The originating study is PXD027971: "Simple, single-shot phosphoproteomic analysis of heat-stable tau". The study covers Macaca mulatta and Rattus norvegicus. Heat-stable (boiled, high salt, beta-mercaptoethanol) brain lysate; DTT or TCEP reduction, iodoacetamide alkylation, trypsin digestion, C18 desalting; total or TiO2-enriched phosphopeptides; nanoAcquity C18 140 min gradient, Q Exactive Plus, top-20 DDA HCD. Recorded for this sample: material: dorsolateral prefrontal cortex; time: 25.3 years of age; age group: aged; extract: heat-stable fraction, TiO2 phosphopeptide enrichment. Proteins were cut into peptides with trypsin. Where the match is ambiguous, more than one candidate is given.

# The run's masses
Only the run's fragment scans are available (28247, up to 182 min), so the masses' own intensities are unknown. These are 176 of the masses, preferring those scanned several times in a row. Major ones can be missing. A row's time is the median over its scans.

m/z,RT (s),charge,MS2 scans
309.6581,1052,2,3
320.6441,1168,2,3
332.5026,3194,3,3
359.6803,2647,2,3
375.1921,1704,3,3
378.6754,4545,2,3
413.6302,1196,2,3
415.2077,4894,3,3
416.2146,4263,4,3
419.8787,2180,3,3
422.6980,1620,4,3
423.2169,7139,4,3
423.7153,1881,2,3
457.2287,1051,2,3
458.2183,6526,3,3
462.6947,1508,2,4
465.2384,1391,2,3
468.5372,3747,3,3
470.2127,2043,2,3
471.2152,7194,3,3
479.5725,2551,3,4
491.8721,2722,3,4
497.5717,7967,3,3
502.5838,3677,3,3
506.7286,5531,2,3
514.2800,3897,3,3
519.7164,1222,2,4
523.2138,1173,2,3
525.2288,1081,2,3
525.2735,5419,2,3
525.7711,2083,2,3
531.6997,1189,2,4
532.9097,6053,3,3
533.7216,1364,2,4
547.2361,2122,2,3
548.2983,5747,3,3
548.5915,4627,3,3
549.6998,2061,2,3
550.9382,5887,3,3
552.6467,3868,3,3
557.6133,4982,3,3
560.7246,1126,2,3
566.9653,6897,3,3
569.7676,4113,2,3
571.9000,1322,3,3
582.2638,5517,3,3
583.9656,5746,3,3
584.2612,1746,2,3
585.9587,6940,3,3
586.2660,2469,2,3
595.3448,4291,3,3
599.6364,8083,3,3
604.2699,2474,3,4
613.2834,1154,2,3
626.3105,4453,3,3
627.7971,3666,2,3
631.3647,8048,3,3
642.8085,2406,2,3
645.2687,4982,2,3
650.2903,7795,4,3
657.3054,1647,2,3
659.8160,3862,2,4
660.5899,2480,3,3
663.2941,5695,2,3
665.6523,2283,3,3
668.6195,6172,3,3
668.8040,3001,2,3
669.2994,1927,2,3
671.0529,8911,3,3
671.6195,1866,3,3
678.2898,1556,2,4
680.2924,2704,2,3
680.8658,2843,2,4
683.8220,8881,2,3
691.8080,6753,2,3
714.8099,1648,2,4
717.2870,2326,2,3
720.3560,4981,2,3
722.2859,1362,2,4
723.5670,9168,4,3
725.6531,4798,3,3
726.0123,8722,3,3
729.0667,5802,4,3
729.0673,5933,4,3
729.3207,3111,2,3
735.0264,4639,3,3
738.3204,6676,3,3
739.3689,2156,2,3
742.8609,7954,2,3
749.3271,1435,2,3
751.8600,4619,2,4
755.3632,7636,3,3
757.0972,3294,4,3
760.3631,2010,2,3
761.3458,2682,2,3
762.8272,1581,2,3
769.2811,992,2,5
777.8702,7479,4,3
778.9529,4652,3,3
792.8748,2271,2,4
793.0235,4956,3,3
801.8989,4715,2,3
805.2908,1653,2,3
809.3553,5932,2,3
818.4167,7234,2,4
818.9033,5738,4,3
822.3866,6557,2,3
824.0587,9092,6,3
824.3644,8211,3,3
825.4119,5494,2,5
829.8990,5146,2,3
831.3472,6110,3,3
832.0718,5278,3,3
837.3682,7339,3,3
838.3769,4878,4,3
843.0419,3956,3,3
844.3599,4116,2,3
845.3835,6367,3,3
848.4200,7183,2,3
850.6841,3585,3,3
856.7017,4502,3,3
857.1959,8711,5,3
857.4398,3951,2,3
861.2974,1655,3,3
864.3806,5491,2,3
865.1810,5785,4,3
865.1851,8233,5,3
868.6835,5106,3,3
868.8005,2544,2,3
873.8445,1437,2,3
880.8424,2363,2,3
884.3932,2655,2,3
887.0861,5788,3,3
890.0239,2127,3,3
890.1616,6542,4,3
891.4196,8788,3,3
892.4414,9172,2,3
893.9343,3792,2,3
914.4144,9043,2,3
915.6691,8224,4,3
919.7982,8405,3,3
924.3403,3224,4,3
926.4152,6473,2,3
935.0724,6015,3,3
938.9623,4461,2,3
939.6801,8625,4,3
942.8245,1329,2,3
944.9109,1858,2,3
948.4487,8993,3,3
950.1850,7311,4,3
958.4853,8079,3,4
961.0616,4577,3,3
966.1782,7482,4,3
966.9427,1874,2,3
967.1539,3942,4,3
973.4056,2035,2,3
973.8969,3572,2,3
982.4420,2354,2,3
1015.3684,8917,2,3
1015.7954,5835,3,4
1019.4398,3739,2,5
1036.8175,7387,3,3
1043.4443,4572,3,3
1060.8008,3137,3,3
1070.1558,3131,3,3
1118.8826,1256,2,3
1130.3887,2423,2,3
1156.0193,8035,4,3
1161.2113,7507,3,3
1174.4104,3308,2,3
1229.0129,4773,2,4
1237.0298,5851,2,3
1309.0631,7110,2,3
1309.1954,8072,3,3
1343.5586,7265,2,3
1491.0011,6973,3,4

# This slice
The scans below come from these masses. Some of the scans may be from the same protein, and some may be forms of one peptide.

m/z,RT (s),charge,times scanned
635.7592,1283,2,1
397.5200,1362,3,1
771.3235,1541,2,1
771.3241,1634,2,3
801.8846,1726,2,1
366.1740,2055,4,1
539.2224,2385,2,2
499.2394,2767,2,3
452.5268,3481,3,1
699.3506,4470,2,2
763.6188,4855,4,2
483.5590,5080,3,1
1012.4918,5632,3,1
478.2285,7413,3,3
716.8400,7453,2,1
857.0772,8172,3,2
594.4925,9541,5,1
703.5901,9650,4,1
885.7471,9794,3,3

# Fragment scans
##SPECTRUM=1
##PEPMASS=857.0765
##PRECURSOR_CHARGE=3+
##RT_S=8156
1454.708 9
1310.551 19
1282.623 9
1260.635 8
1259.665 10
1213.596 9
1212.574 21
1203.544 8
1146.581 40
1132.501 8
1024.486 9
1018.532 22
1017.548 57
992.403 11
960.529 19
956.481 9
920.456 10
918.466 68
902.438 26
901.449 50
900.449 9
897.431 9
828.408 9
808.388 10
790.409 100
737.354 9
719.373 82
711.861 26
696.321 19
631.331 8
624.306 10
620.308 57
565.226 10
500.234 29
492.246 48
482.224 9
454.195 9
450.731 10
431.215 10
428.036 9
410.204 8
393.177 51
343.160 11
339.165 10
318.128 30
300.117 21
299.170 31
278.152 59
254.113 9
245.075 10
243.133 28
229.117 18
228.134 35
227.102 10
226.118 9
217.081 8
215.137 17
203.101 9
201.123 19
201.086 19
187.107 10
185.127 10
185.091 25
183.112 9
Best match: TTDLSIQS(ph)PSAELEVQAVQVDMK [moderate] / TTDLSIQSPS(ph)AELEVQAVQVDMK [very weak]
The fragments leave the site open.
Protein: AHNAK nucleoprotein 2 (AHNAK2, A0A5F7ZVU6)
Fragment matches for the first candidate: y2 (278.152); y3 (393.177); y4 (492.246); y5 (620.308); y6 (719.373); y7 (790.409); y8 (918.466); y9 (1017.548); y10 (1146.581); y11 (1259.665); b2 (203.101); b3 (318.128); b4 (431.215); b6 (631.331); b12 (1310.551); y8-18 (900.449); y8-17 (901.449); y8-18^2 (450.731); b2-18 (185.091); b3-18 (300.117); b5-18 (500.234); b8-98 (828.408); b12-98 (1212.574); b14-98 (1454.708); int LS-18 (183.112); int AE (201.086); int LS (201.123); int EL-28 (215.137); int TD (217.081); int VQ (228.134); int DL (229.117); int EL (243.133); int VQA (299.170); int QVD (343.160)

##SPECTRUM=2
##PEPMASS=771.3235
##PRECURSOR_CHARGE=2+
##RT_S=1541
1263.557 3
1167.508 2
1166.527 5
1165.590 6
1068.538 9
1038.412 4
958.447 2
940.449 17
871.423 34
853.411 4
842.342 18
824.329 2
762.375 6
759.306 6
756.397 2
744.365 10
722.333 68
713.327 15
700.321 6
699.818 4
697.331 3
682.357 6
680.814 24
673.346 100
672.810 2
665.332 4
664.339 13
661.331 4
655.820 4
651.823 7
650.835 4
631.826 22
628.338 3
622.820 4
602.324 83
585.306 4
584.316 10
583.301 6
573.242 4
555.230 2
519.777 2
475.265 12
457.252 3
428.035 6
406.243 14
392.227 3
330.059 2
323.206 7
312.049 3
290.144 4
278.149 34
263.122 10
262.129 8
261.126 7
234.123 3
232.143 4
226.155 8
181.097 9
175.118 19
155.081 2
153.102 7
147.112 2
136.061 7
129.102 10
Best match: T(ph)PPKS(ph)PGDPSKDR [very strong]
Protein: Tubulin polymerization-promoting protein (TPPP, F6YD17)
Fragment matches: y1 (175.118); y2 (290.144); y5 (602.324); y8 (871.423); y9 (1038.412); y10 (1166.527); y12^2 (680.814); y5-18 (584.316); y6-17 (700.321); y8-18 (853.411); y9-98 (940.449); y10-98 (1068.538); y11-98 (1165.590); y11-98^2 (583.301); y12-98^2 (631.826); b2-98 (181.097); b3-98 (278.149); b4-98 (406.243); b5-98 (573.242); b8-98 (842.342); p-98^2 (722.333); int PG (155.081); int PK (226.155); int PPK (323.206)

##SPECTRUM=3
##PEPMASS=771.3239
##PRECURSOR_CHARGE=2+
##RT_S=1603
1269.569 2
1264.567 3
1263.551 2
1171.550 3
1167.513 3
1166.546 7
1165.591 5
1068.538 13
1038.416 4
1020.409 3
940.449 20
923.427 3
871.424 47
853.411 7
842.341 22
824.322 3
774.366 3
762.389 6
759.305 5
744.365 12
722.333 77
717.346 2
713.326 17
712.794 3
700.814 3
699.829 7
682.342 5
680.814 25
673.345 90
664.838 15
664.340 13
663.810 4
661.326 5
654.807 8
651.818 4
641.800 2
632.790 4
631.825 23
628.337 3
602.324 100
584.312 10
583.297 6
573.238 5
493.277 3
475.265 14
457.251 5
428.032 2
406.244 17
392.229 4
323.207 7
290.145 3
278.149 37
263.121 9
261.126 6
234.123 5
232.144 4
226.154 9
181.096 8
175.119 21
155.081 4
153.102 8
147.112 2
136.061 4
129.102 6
Same precursor as scan 2. Recurring here: scan 2's y1, y2, y5, y8, y9 and y12^2.
Best match: T(ph)PPKS(ph)PGDPSKDR [very strong]
Protein: Tubulin polymerization-promoting protein (TPPP, F6YD17)
Fragment matches: y1 (175.119); y2 (290.145); y5 (602.324); y6 (717.346); y7 (774.366); y8 (871.424); y9 (1038.416); y11 (1263.551); y12^2 (680.814); y5-18 (584.312); y8-18 (853.411); y9-98 (940.449); y9-18 (1020.409); y10-98 (1068.538); y11-98 (1165.591); y11-98^2 (583.297); y12-98^2 (631.825); b2-98 (181.096); b3-98 (278.149); b4-98 (406.244); b5-98 (573.238); b8-98 (842.341); p-98^2 (722.333); int PG (155.081); int PK (226.154); int PPK (323.207)

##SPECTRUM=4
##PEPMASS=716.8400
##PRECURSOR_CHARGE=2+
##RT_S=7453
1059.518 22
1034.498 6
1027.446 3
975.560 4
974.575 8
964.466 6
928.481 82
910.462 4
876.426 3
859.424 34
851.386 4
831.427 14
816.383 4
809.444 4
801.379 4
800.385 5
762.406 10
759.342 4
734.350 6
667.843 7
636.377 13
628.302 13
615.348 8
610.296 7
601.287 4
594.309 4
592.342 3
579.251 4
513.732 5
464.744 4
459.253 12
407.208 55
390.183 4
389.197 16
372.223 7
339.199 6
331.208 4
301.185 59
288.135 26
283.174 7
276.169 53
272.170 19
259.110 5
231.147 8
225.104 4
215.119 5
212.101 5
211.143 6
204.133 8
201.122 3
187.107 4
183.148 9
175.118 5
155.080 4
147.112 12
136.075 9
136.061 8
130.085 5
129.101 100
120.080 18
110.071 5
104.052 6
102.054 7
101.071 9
Best match: FKMPS(ph)FGVSAPGK [very strong]
Protein: AHNAK nucleoprotein 2 (AHNAK2, A0A5F7ZVU6)
Fragment matches: y1 (147.112); y2 (204.133); y3 (301.185); y4 (372.223); y5 (459.253); y7 (615.348); y8 (762.406); y10^2 (513.732); y11^2 (579.251); b2 (276.169); b3 (407.208); y1-18 (129.101); y1-17 (130.085); y2-17 (187.107); y3-18 (283.174); y9-98 (831.427); y10-98 (928.481); y10-98^2 (464.744); y11-98 (1059.518); y12-98^2 (594.309); b3-18 (389.197); b3-17 (390.183); b10-98 (1034.498); p-98^2 (667.843); int PG (155.080); immonium M (104.052); immonium F (120.080)

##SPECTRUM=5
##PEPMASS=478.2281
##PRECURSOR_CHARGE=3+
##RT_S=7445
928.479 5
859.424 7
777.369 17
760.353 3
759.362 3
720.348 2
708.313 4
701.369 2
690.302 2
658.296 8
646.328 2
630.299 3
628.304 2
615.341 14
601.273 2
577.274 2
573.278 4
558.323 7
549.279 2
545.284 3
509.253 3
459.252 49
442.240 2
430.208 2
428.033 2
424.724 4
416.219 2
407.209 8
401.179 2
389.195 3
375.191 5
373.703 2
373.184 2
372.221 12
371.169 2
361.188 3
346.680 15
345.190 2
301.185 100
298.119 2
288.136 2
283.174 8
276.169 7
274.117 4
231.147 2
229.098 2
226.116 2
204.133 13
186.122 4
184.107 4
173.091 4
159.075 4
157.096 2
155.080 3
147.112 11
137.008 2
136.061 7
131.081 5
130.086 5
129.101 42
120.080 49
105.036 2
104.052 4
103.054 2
The same neutral mass as scan 4, in a different charge state and at about the same time. Shared peaks include scan 4's b2, b3, y1, y2, y3, y4, y5 and y7.
Best match: FKMPS(ph)FGVSAPGK [very strong]
Protein: AHNAK nucleoprotein 2 (AHNAK2, A0A5F7ZVU6)
Fragment matches: y1 (147.112); y2 (204.133); y3 (301.185); y4 (372.221); y5 (459.252); y6 (558.323); y7 (615.341); b2 (276.169); b3 (407.209); y1-18 (129.101); y1-17 (130.086); y2-18 (186.122); y3-18 (283.174); y9-98^2 (416.219); y10-98 (928.479); b3-18 (389.195); b5-98 (573.278); b6-98 (720.348); b7-98 (777.369); int SA-28 (131.081); int PG (155.080); int GV (157.096); int SA (159.075); int APG (226.116); int MP (229.098); immonium M (104.052); immonium F (120.080)

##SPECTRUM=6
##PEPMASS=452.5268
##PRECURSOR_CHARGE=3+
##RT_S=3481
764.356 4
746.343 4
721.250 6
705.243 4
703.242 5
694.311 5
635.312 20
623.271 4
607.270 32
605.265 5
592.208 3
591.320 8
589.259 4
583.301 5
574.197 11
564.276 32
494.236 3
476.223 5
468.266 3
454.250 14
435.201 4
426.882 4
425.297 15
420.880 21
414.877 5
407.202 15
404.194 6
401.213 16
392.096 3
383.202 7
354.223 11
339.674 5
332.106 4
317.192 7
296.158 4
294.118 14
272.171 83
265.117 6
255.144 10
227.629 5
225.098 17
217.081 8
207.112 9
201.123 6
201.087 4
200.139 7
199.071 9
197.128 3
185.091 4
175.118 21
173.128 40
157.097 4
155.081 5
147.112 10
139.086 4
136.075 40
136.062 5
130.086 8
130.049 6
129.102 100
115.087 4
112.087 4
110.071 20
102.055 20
Best match: SHS(ph)LSEAYEPR [very strong]
Protein: AHNAK nucleoprotein 2 (AHNAK2, A0A5F7ZVU6)
Fragment matches: y1 (175.118); y2 (272.171); y3 (401.213); y4 (564.276); y5 (635.312); y6 (764.356); b2 (225.098); b3 (392.096); b5 (592.208); b6 (721.250); y2-17 (255.144); y3-18 (383.202); y6-18 (746.343); b3-98 (294.118); b4-98 (407.202); b5-98 (494.236); b5-18 (574.197); b6-98 (623.271); b6-18 (703.242); b7-98 (694.311); int LS-28 (173.128); int SE-18 (199.071); int EA (201.087); int LS (201.123); int SE (217.081); immonium E (102.055); immonium H (110.071); immonium R-17 (112.087); immonium Y (136.075)

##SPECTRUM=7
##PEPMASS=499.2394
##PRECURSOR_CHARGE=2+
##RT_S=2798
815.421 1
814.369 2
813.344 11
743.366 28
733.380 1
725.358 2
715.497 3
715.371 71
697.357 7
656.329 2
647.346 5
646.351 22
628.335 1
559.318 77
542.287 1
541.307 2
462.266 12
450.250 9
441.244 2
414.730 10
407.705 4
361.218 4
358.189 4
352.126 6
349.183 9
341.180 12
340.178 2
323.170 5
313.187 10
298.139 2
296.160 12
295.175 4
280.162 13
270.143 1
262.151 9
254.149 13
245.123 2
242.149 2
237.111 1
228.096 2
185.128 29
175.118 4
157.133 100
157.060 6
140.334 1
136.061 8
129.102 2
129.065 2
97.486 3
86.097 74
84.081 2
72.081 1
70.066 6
Best match: AIS(ph)SPTVSR [very strong]
Protein: Tubulin polymerization-promoting protein (TPPP, F6YD17)
Fragment matches: y1 (175.118); y2 (262.151); y3 (361.218); y4 (462.266); y5 (559.318); y5^2 (280.162); y6 (646.351); y7 (813.344); b2 (185.128); b3 (352.126); y2-17 (245.123); y5-18 (541.307); y5-17 (542.287); y6-18 (628.335); y7-98 (715.371); y7-98^2 (358.189); y8-98^2 (414.730); b3-98 (254.149); b4-98 (341.180); a2 (157.133); p-98^2 (450.250); immonium P (70.066); immonium V (72.081); immonium L/I (86.097)

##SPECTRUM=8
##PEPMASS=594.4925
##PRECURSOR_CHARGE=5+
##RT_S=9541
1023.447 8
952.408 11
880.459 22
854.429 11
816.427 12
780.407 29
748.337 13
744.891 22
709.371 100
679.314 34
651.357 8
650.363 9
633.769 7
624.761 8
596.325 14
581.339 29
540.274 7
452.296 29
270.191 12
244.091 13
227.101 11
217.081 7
Best match: RLS(ph)LESEGAGEGAAAAPELSALEEAFRR at M+1 [strong]
Protein: Tubulin polymerization-promoting protein (TPPP, F6YD17)
Fragment matches: y10^2 (596.325); y12^2 (709.371); y13^2 (744.891); y14^2 (780.407); b2 (270.191); b5 (679.314); b8 (952.408); b9 (1023.447); b12^2 (633.769); b4-98 (452.296); b5-98 (581.339); b6-18 (748.337); b8-98 (854.429); b12-18^2 (624.761); int ES (217.081); int PE (227.101); int GEG (244.091)

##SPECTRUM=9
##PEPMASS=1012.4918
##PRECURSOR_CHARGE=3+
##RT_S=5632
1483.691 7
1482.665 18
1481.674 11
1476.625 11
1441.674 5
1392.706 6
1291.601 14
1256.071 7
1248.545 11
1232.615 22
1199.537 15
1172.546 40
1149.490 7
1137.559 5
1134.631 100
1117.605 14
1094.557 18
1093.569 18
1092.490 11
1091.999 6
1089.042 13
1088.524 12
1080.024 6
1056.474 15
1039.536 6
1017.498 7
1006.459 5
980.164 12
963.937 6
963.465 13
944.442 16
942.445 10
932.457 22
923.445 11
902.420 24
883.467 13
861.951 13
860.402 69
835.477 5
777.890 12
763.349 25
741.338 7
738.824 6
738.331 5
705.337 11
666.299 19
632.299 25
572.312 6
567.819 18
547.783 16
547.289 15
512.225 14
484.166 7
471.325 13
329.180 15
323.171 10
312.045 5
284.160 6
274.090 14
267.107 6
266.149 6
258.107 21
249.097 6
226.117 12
Best match: RRATLGPT(ph)PTTPPQPPDPSQPPPGPMQH [weak] / RRATLGPTPTT(ph)PPQPPDPSQPPPGPMQH [very weak] / RRAT(ph)LGPTPTTPPQPPDPSQPPPGPMQH [very weak]
The fragments leave the site open.
Protein: E3 ubiquitin-protein ligase PPP1R11 (PPP1R11, Q5TM51)
Fragment matches for the first candidate: y4 (512.225); y6 (666.299); y7 (763.349); y8 (860.402); y11 (1172.546); y14 (1481.674); y14^2 (741.338); y17^2 (902.420); b11 (1232.615); b14^2 (777.890); b17^2 (932.457); b20^2 (1088.524); y2-17 (267.107); y18-17^2 (944.442); b8-98 (835.477); b11-98 (1134.631); b11-98^2 (567.819); b17-98^2 (883.467); b17-18^2 (923.445); b20-98^2 (1039.536); int PQ (226.117); int PPQ (323.171); int PPQPPD (632.299); y14 isotope (1482.665)

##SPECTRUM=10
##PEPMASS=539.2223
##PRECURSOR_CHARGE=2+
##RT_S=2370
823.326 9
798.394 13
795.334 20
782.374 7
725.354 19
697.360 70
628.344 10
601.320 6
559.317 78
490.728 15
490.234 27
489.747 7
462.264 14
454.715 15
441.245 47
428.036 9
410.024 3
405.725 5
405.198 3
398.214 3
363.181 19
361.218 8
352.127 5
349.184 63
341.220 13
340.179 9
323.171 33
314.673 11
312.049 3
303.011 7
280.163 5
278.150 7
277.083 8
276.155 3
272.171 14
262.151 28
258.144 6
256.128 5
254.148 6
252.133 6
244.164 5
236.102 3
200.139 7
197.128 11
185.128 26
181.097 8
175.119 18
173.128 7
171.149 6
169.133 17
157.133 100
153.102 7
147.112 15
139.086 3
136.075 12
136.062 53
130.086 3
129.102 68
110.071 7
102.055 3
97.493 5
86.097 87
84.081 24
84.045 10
Compared with scan 7, this peptide measures about 79.97 Da heavier. Shared peaks include scan 7's b2, b3, y1, y2, y3, y4, y5 and y5^2.
Best match: AIS(ph)S(ph)PTVSR [very strong]
Protein: Tubulin polymerization-promoting protein (TPPP, F6YD17)
Fragment matches: y1 (175.119); y2 (262.151); y3 (361.218); y4 (462.264); y5 (559.317); y5^2 (280.163); b2 (185.128); b3 (352.127); y6-98 (628.344); y6-98^2 (314.673); y7-98 (795.334); y8-98^2 (454.715); b3-98 (254.148); a2 (157.133); p-98^2 (490.234); immonium L/I (86.097)

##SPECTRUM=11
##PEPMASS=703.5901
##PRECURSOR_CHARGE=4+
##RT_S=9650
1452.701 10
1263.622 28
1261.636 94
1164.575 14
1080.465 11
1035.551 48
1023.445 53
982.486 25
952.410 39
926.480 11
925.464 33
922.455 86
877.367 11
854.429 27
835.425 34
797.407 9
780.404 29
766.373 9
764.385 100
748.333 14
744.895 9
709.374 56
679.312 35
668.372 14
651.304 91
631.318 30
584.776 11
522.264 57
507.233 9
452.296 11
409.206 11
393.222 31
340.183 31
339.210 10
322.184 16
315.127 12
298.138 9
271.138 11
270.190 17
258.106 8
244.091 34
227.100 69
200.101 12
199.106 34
Best match: RLS(ph)LESEGAGEGAAAAPELSALEEAFR [strong]
Protein: Tubulin polymerization-promoting protein (TPPP, F6YD17)
Fragment matches: y2 (322.184); y3 (393.222); y4 (522.264); y5 (651.304); y6 (764.385); y7 (835.425); y8 (922.455); y9 (1035.551); y10 (1164.575); y11 (1261.636); y11^2 (631.318); b2 (270.190); b5 (679.312); b8 (952.410); b9 (1023.445); b10 (1080.465); y7-18^2 (409.206); b3-98 (339.210); b4-98 (452.296); b6-98 (668.372); b6-18 (748.333); b7-98 (797.407); b7-18 (877.367); b8-98 (854.429); b9-98 (925.464); b10-98 (982.486); b12-98^2 (584.776); b16-98 (1452.701); int PE-28 (199.106); int GAA (200.101); int PE (227.100); int GEG (244.091); int EGA (258.106); int GAAA (271.138); int APE (298.138); int EGAG (315.127); int PEL (340.183)

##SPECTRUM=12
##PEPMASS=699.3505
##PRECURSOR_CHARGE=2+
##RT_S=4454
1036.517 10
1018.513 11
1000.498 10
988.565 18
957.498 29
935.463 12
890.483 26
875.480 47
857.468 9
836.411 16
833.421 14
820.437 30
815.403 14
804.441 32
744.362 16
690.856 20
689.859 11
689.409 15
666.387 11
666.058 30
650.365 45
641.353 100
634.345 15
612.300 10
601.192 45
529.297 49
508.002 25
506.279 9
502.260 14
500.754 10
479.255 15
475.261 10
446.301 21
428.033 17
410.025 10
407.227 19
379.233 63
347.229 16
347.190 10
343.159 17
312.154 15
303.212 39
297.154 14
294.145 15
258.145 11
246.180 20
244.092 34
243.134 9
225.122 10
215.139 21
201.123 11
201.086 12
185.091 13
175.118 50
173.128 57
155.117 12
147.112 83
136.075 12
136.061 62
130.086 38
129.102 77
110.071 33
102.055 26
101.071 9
Best match: ELS(ph)LADKDVTVK [very strong]
Protein: AHNAK nucleoprotein 2 (AHNAK2, A0A5F7ZVU6)
Fragment matches: y1 (147.112); y2 (246.180); y3 (347.229); y4 (446.301); y6 (689.409); y7 (804.441); y8 (875.480); y9 (988.565); b2 (243.134); y1-18 (129.102); y1-17 (130.086); y8-18 (857.468); y10-98^2 (529.297); b2-18 (225.122); b3-98 (312.154); a1 (102.055); a2 (215.139); p-98^2 (650.365)

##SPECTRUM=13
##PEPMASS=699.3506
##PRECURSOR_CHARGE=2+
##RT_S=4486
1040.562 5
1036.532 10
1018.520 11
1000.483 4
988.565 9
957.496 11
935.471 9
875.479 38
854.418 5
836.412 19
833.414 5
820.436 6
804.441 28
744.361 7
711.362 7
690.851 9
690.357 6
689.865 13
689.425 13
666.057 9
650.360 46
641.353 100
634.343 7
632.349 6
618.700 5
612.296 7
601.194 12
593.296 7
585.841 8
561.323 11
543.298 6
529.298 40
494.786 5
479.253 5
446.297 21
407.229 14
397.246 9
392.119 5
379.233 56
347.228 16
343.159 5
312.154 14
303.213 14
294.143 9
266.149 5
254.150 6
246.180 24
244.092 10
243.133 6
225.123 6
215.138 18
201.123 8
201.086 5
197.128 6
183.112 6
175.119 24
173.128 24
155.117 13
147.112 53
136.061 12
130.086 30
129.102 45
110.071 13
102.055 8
Same precursor as scan 12. The peaks in common include scan 12's b2, y1, y2, y3, y4, y7, y8 and y9.
Best match: ELS(ph)LADKDVTVK [very strong]
Protein: AHNAK nucleoprotein 2 (AHNAK2, A0A5F7ZVU6)
Fragment matches: y1 (147.112); y2 (246.180); y3 (347.228); y4 (446.297); y5 (561.323); y7 (804.441); y8 (875.479); y9 (988.565); y9^2 (494.786); b2 (243.133); y1-18 (129.102); y1-17 (130.086); y10-98^2 (529.298); y11-98^2 (585.841); b2-18 (225.123); b3-98 (312.154); b3-18 (392.119); b8-98 (854.418); a1 (102.055); a2 (215.138); p-98^2 (650.360); int VT-28 (173.128); int VT-18 (183.112); int VT (201.123)

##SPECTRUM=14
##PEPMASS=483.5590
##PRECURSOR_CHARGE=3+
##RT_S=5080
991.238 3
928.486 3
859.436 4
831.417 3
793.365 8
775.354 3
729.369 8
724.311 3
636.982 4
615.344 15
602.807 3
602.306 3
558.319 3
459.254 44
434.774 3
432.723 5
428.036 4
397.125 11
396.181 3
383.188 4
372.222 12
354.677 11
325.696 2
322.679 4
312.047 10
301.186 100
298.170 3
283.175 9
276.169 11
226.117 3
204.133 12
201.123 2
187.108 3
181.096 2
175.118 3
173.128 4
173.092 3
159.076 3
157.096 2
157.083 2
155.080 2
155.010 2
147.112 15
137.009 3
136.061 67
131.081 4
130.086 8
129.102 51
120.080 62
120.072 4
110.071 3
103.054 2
Compared with scan 4, the neutral mass is about 15.99 Da heavier. Recurring here: scan 4's b2, y1, y2, y3, y4, y5 and y7.
Best match: FKM(ox)PS(ph)FGVSAPGK [very strong]
Protein: AHNAK nucleoprotein 2 (AHNAK2, A0A5F7ZVU6)
Fragment matches: y1 (147.112); y2 (204.133); y3 (301.186); y4 (372.222); y5 (459.254); y6 (558.319); y7 (615.344); b2 (276.169); y1-18 (129.102); y1-17 (130.086); y2-17 (187.108); y3-18 (283.175); y10-98 (928.486); y12-98^2 (602.306); b7-98 (793.365); int SA-28 (131.081); int PG (155.080); int GV (157.096); int SA (159.076); int APG (226.117); immonium F (120.080); y12-98^2 isotope (602.807)

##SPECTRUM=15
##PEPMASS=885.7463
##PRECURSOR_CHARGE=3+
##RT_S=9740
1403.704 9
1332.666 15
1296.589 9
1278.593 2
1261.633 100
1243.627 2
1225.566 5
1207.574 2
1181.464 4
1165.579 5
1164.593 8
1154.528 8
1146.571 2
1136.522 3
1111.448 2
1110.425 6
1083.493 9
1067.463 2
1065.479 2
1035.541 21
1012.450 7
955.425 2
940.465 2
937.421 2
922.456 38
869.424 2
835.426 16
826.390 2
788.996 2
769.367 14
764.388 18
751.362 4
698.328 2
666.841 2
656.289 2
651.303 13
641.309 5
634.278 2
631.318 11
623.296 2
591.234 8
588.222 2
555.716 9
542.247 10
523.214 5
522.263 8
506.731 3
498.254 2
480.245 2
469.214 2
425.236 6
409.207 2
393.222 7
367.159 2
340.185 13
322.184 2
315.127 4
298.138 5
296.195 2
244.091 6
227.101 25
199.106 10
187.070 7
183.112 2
Against scan 11, this peptide measures about 156.11 Da lighter. The peaks in common include that scan's y5, y6, y7, y8, y9, y10, y11 and y11^2.
Best match: LS(ph)LESEGAGEGAAAAPELSALEEAFR [very strong]
Protein: Tubulin polymerization-promoting protein (TPPP, F6YD17)
Fragment matches: y2 (322.184); y3 (393.222); y4 (522.263); y5 (651.303); y6 (764.388); y7 (835.426); y8 (922.456); y9 (1035.541); y10 (1164.593); y11 (1261.633); y11^2 (631.318); y12 (1332.666); y12^2 (666.841); y13 (1403.704); b4 (523.214); b11 (1110.425); b12 (1181.464); y5-17 (634.278); y7-18^2 (409.207); y10-18 (1146.571); y11-18 (1243.627); b2-98 (183.112); b3-98 (296.195); b4-98 (425.236); b6-98 (641.309); b7-98 (698.328); b8-98 (769.367); b9-98 (826.390); b10-98 (955.425); b11-98 (1012.450); b12-98 (1083.493); b13-98 (1154.528); b14-98 (1225.566); b15-98 (1296.589); int EG (187.070); int PE-28 (199.106); int PE (227.101); int GEG (244.091); int APE (298.138); int EGAG (315.127); int PEL (340.185); int PELSA (498.254)

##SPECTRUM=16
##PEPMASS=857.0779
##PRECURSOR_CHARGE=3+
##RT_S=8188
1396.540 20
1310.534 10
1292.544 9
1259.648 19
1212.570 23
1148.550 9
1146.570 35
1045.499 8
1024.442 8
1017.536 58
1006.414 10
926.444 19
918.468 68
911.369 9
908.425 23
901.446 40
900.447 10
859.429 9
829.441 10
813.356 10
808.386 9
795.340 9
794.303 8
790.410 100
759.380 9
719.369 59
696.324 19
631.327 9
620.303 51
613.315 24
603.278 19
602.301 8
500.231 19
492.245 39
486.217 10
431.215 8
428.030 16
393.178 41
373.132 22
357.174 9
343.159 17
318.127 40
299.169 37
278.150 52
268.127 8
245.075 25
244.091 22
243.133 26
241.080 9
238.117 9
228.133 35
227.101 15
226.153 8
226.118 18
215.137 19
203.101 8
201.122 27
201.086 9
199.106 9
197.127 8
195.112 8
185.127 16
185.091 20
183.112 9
Best match: TTDLSIQS(ph)PSAELEVQAVQVDMK [moderate] / TTDLSIQSPS(ph)AELEVQAVQVDMK [very weak]
The fragments leave the site open.
Protein: AHNAK nucleoprotein 2 (AHNAK2, A0A5F7ZVU6)
Fragment matches for the first candidate: y2 (278.150); y3 (393.178); y4 (492.245); y5 (620.303); y6 (719.369); y7 (790.410); y8 (918.468); y9 (1017.536); y10 (1146.570); y11 (1259.648); b2 (203.101); b3 (318.127); b4 (431.215); b6 (631.327); b7 (759.380); b12 (1310.534); y4-17^2 (238.117); y5-18 (602.301); y5-17 (603.278); y8-18 (900.447); y8-17 (901.446); b2-18 (185.091); b5-18 (500.231); b6-18 (613.315); b9-17 (1006.414); b12-98 (1212.570); b12-18 (1292.544); int LS-18 (183.112); int AE (201.086); int LS (201.122); int EL-28 (215.137); int VQ (228.133); int EL (243.133); int VQA (299.169); int QVD (343.159); int EVQ (357.174)

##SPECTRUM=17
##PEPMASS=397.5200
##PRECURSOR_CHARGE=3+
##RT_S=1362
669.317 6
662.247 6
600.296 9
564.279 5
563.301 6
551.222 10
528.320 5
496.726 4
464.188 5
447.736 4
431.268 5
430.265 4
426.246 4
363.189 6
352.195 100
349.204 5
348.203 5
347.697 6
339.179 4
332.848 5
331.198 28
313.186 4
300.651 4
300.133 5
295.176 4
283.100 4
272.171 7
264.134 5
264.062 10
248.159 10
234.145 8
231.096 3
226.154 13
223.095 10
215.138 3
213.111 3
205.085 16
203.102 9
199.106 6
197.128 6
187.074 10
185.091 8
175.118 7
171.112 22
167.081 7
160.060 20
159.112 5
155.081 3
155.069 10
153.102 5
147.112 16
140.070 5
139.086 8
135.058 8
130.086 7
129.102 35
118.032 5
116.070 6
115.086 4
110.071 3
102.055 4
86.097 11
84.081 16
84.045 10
Best match: TPPKS(ph)PGDPSK [very strong]
Protein: Tubulin polymerization-promoting protein (TPPP, F6YD17)
Fragment matches: y1 (147.112); y2 (234.145); y3 (331.198); y6 (600.296); y6^2 (300.651); y9^2 (496.726); b2 (199.106); y1-18 (129.102); y1-17 (130.086); y3-18 (313.186); y7-98 (669.317); y9-98^2 (447.736); a2 (171.112); immonium K-17 (84.081)

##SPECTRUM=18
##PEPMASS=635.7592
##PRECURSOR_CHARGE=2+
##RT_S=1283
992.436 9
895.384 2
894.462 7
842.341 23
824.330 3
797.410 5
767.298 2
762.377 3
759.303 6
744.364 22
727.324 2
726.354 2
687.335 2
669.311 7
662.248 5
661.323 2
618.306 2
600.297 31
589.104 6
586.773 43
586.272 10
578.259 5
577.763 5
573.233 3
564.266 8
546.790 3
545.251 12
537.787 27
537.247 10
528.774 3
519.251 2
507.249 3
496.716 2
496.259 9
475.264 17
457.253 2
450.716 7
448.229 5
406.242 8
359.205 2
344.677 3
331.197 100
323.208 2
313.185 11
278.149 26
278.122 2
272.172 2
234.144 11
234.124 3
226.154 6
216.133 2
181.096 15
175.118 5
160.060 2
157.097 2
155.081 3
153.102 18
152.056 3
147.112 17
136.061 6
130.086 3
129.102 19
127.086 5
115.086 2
Relative to scan 17, the neutral mass is about 79.97 Da heavier. The peaks in common include scan 17's y1, y2, y3 and y6.
Best match: T(ph)PPKS(ph)PGDPSK [very strong]
Protein: Tubulin polymerization-promoting protein (TPPP, F6YD17)
Fragment matches: y1 (147.112); y2 (234.144); y3 (331.197); y6 (600.297); y7 (767.298); y8 (895.384); y9 (992.436); y10^2 (545.251); y1-18 (129.102); y1-17 (130.086); y2-18 (216.133); y3-18 (313.185); y7-98 (669.311); y8-98 (797.410); y9-98 (894.462); y10-98^2 (496.259); b2-98 (181.096); b3-98 (278.149); b4-98 (406.242); b8-98 (842.341); p-98^2 (586.773); int PG-28 (127.086); int PG (155.081); int PK (226.154); int PPK (323.208); int PKS(ph)PGD (662.248)

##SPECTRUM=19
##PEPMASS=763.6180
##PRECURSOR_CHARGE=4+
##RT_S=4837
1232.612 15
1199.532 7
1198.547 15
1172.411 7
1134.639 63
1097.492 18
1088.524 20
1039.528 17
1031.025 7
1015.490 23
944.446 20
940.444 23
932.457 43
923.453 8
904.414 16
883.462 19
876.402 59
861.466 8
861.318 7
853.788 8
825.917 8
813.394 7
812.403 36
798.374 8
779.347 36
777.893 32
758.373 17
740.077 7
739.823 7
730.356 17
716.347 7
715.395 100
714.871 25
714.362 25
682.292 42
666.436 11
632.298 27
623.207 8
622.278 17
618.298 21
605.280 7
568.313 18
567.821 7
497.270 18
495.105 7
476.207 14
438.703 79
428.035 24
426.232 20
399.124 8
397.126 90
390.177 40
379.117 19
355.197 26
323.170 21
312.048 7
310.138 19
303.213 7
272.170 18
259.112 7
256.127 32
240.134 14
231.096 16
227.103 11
Best match: RRATLGPT(ph)PTTPPQPPDPSQPPPGPM(ox)QH [moderate] / RRATLGPTPTT(ph)PPQPPDPSQPPPGPM(ox)QH [very weak] / RRAT(ph)LGPTPTTPPQPPDPSQPPPGPM(ox)QH [very weak] / RRATLGPTPT(ph)TPPQPPDPSQPPPGPM(ox)QH [very weak]
The fragments leave the site open.
Protein: E3 ubiquitin-protein ligase PPP1R11 (PPP1R11, Q5TM51)
Fragment matches for the first candidate: y6 (682.292); y7 (779.347); y7^2 (390.177); y8 (876.402); y8^2 (438.703); b11 (1232.612); b14^2 (777.893); b17^2 (932.457); b20^2 (1088.524); b21^3 (758.373); b26^3 (923.453); y6-64 (618.298); y8-64 (812.403); b11-98 (1134.639); b11-98^2 (567.821); b17-98^2 (883.462); b19-18^2 (1015.490); b20-98^2 (1039.528); int PPD (310.138); int PPQ (323.170); int PPDPSQ (622.278); int PPQPPD (632.298)

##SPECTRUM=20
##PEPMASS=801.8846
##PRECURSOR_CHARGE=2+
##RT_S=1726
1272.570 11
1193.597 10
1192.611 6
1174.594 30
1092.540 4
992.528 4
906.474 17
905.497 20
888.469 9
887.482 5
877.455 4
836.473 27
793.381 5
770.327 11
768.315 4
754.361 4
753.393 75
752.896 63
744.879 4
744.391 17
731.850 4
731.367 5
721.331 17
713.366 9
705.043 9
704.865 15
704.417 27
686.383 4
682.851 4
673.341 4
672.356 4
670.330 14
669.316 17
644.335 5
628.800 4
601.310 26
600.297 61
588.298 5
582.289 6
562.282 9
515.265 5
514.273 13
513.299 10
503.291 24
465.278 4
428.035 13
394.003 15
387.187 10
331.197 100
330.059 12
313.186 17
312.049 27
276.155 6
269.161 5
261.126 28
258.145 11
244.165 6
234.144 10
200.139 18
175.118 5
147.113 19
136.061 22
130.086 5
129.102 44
Relative to scan 18, the neutral mass is about 332.25 Da heavier. The peaks in common include that scan's y1, y2, y3 and y6.
Best match: AANRTPPKS(ph)PGDPSK [strong]
Protein: Tubulin polymerization-promoting protein (TPPP, F6YD17)
Fragment matches: y1 (147.113); y2 (234.144); y3 (331.197); y6 (600.297); b5 (514.273); b8 (836.473); b12 (1272.570); y1-18 (129.102); y1-17 (130.086); y3-18 (313.186); y6-18 (582.289); y7-98 (669.316); b9-98 (905.497); b12-98 (1174.594); p-98^2 (752.896); p-98^2 isotope (753.393)

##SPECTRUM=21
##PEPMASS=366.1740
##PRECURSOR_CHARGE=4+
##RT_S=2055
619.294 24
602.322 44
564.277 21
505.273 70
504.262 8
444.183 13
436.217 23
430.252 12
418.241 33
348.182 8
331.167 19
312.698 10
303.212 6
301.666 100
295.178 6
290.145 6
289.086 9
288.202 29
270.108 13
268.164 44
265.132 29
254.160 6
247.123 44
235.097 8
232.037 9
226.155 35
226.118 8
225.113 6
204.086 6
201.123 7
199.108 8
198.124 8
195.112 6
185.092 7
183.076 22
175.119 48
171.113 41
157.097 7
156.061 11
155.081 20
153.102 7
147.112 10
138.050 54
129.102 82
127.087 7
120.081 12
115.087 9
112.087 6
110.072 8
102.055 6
Relative to scan 2, the neutral mass is about 79.97 Da lighter. Recurring here: scan 2's y1, y2 and y5.
Best match: TPPKS(ph)PGDPSKDR [strong] / T(ph)PPKSPGDPSKDR [very weak]
The fragments leave the site open.
Protein: Tubulin polymerization-promoting protein (TPPP, F6YD17)
Fragment matches for the first candidate: y1 (175.119); y2 (290.145); y3 (418.241); y4 (505.273); y5 (602.322); y5^2 (301.666); y8^2 (436.217); b2 (199.108); a2 (171.113); a3 (268.164); int PG-28 (127.087); int PG (155.081); int PS-28 (157.097); int PS (185.092); int PP (195.112); int PK (226.155); int PGD (270.108); immonium R-17 (112.087)

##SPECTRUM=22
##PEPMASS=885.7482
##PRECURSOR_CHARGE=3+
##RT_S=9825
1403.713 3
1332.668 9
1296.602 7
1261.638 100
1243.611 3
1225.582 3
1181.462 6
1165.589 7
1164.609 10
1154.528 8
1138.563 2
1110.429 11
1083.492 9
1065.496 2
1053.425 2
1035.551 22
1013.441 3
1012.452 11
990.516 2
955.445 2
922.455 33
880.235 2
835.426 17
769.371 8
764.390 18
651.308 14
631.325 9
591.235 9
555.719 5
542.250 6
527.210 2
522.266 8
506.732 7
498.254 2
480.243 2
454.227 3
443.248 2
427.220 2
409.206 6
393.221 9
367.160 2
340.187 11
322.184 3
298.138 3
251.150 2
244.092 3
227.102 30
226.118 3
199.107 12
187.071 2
The same precursor as scan 15. A modification may sit on another residue here, which would move the fragments between the two sites. The peaks in common include scan 15's y6, y7, y8, y9, y11, y11^2, y12 and y13.
Best match: LSLES(ph)EGAGEGAAAAPELSALEEAFR [strong] / LS(ph)LESEGAGEGAAAAPELSALEEAFR [very weak]
The fragments leave the site open.
Protein: Tubulin polymerization-promoting protein (TPPP, F6YD17)
Fragment matches for the first candidate: y2 (322.184); y3 (393.221); y4 (522.266); y5 (651.308); y6 (764.390); y7 (835.426); y8 (922.455); y9 (1035.551); y11 (1261.638); y11^2 (631.325); y12 (1332.668); y13 (1403.713); b4 (443.248); b10 (1053.425); b11 (1110.429); b12 (1181.462); y7-18^2 (409.206); y11-18 (1243.611); b8-98 (769.371); b10-98 (955.445); b11-98 (1012.452); b12-98 (1083.492); b13-98 (1154.528); b14-98 (1225.582); b15-98 (1296.602); int EG (187.071); int PE-28 (199.107); int PE (227.102); int GEG (244.092); int APE (298.138); int PEL (340.187); int PELS (427.220); int PELSA (498.254)

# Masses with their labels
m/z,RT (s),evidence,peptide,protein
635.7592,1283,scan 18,T(ph)PPKS(ph)PGDPSK,TPPP
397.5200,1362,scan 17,TPPKS(ph)PGDPSK,TPPP
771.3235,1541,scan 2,T(ph)PPKS(ph)PGDPSKDR,TPPP
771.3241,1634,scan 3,T(ph)PPKS(ph)PGDPSKDR,TPPP
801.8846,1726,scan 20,AANRTPPKS(ph)PGDPSK,TPPP
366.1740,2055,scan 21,TPPKS(ph)PGDPSKDR (site uncertain),TPPP
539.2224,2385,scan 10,AIS(ph)S(ph)PTVSR,TPPP
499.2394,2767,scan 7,AIS(ph)SPTVSR,TPPP
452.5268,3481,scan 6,SHS(ph)LSEAYEPR,AHNAK2
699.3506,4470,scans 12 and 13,ELS(ph)LADKDVTVK,AHNAK2
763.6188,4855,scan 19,RRATLGPT(ph)PTTPPQPPDPSQPPPGPM(ox)QH (site uncertain),PPP1R11
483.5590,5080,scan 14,FKM(ox)PS(ph)FGVSAPGK,AHNAK2
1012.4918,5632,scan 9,RRATLGPT(ph)PTTPPQPPDPSQPPPGPMQH (site uncertain),PPP1R11
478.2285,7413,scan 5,FKMPS(ph)FGVSAPGK,AHNAK2
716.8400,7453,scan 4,FKMPS(ph)FGVSAPGK,AHNAK2
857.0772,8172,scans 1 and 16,TTDLSIQS(ph)PSAELEVQAVQVDMK (site uncertain),AHNAK2
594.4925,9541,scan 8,RLS(ph)LESEGAGEGAAAAPELSALEEAFRR at M+1,TPPP
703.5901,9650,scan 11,RLS(ph)LESEGAGEGAAAAPELSALEEAFR,TPPP
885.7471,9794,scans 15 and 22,LS(ph)LESEGAGEGAAAAPELSALEEAFR,TPPP

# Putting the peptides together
- Scans 1, 4, 5, 6, 12, 13, 14 and 16: 4 peptides of AHNAK nucleoprotein 2 (AHNAK2, A0A5F7ZVU6). These scans cover residues 177-187, 573-585, 778-800 and 1206-1217 of its 5953 residues.
- Scans 2, 3, 7, 8, 10, 11, 15, 17, 18, 20, 21 and 22: 7 peptides of Tubulin polymerization-promoting protein (TPPP, F6YD17). These scans cover residues 10-26, 30-57 and 157-165 of its 219 residues.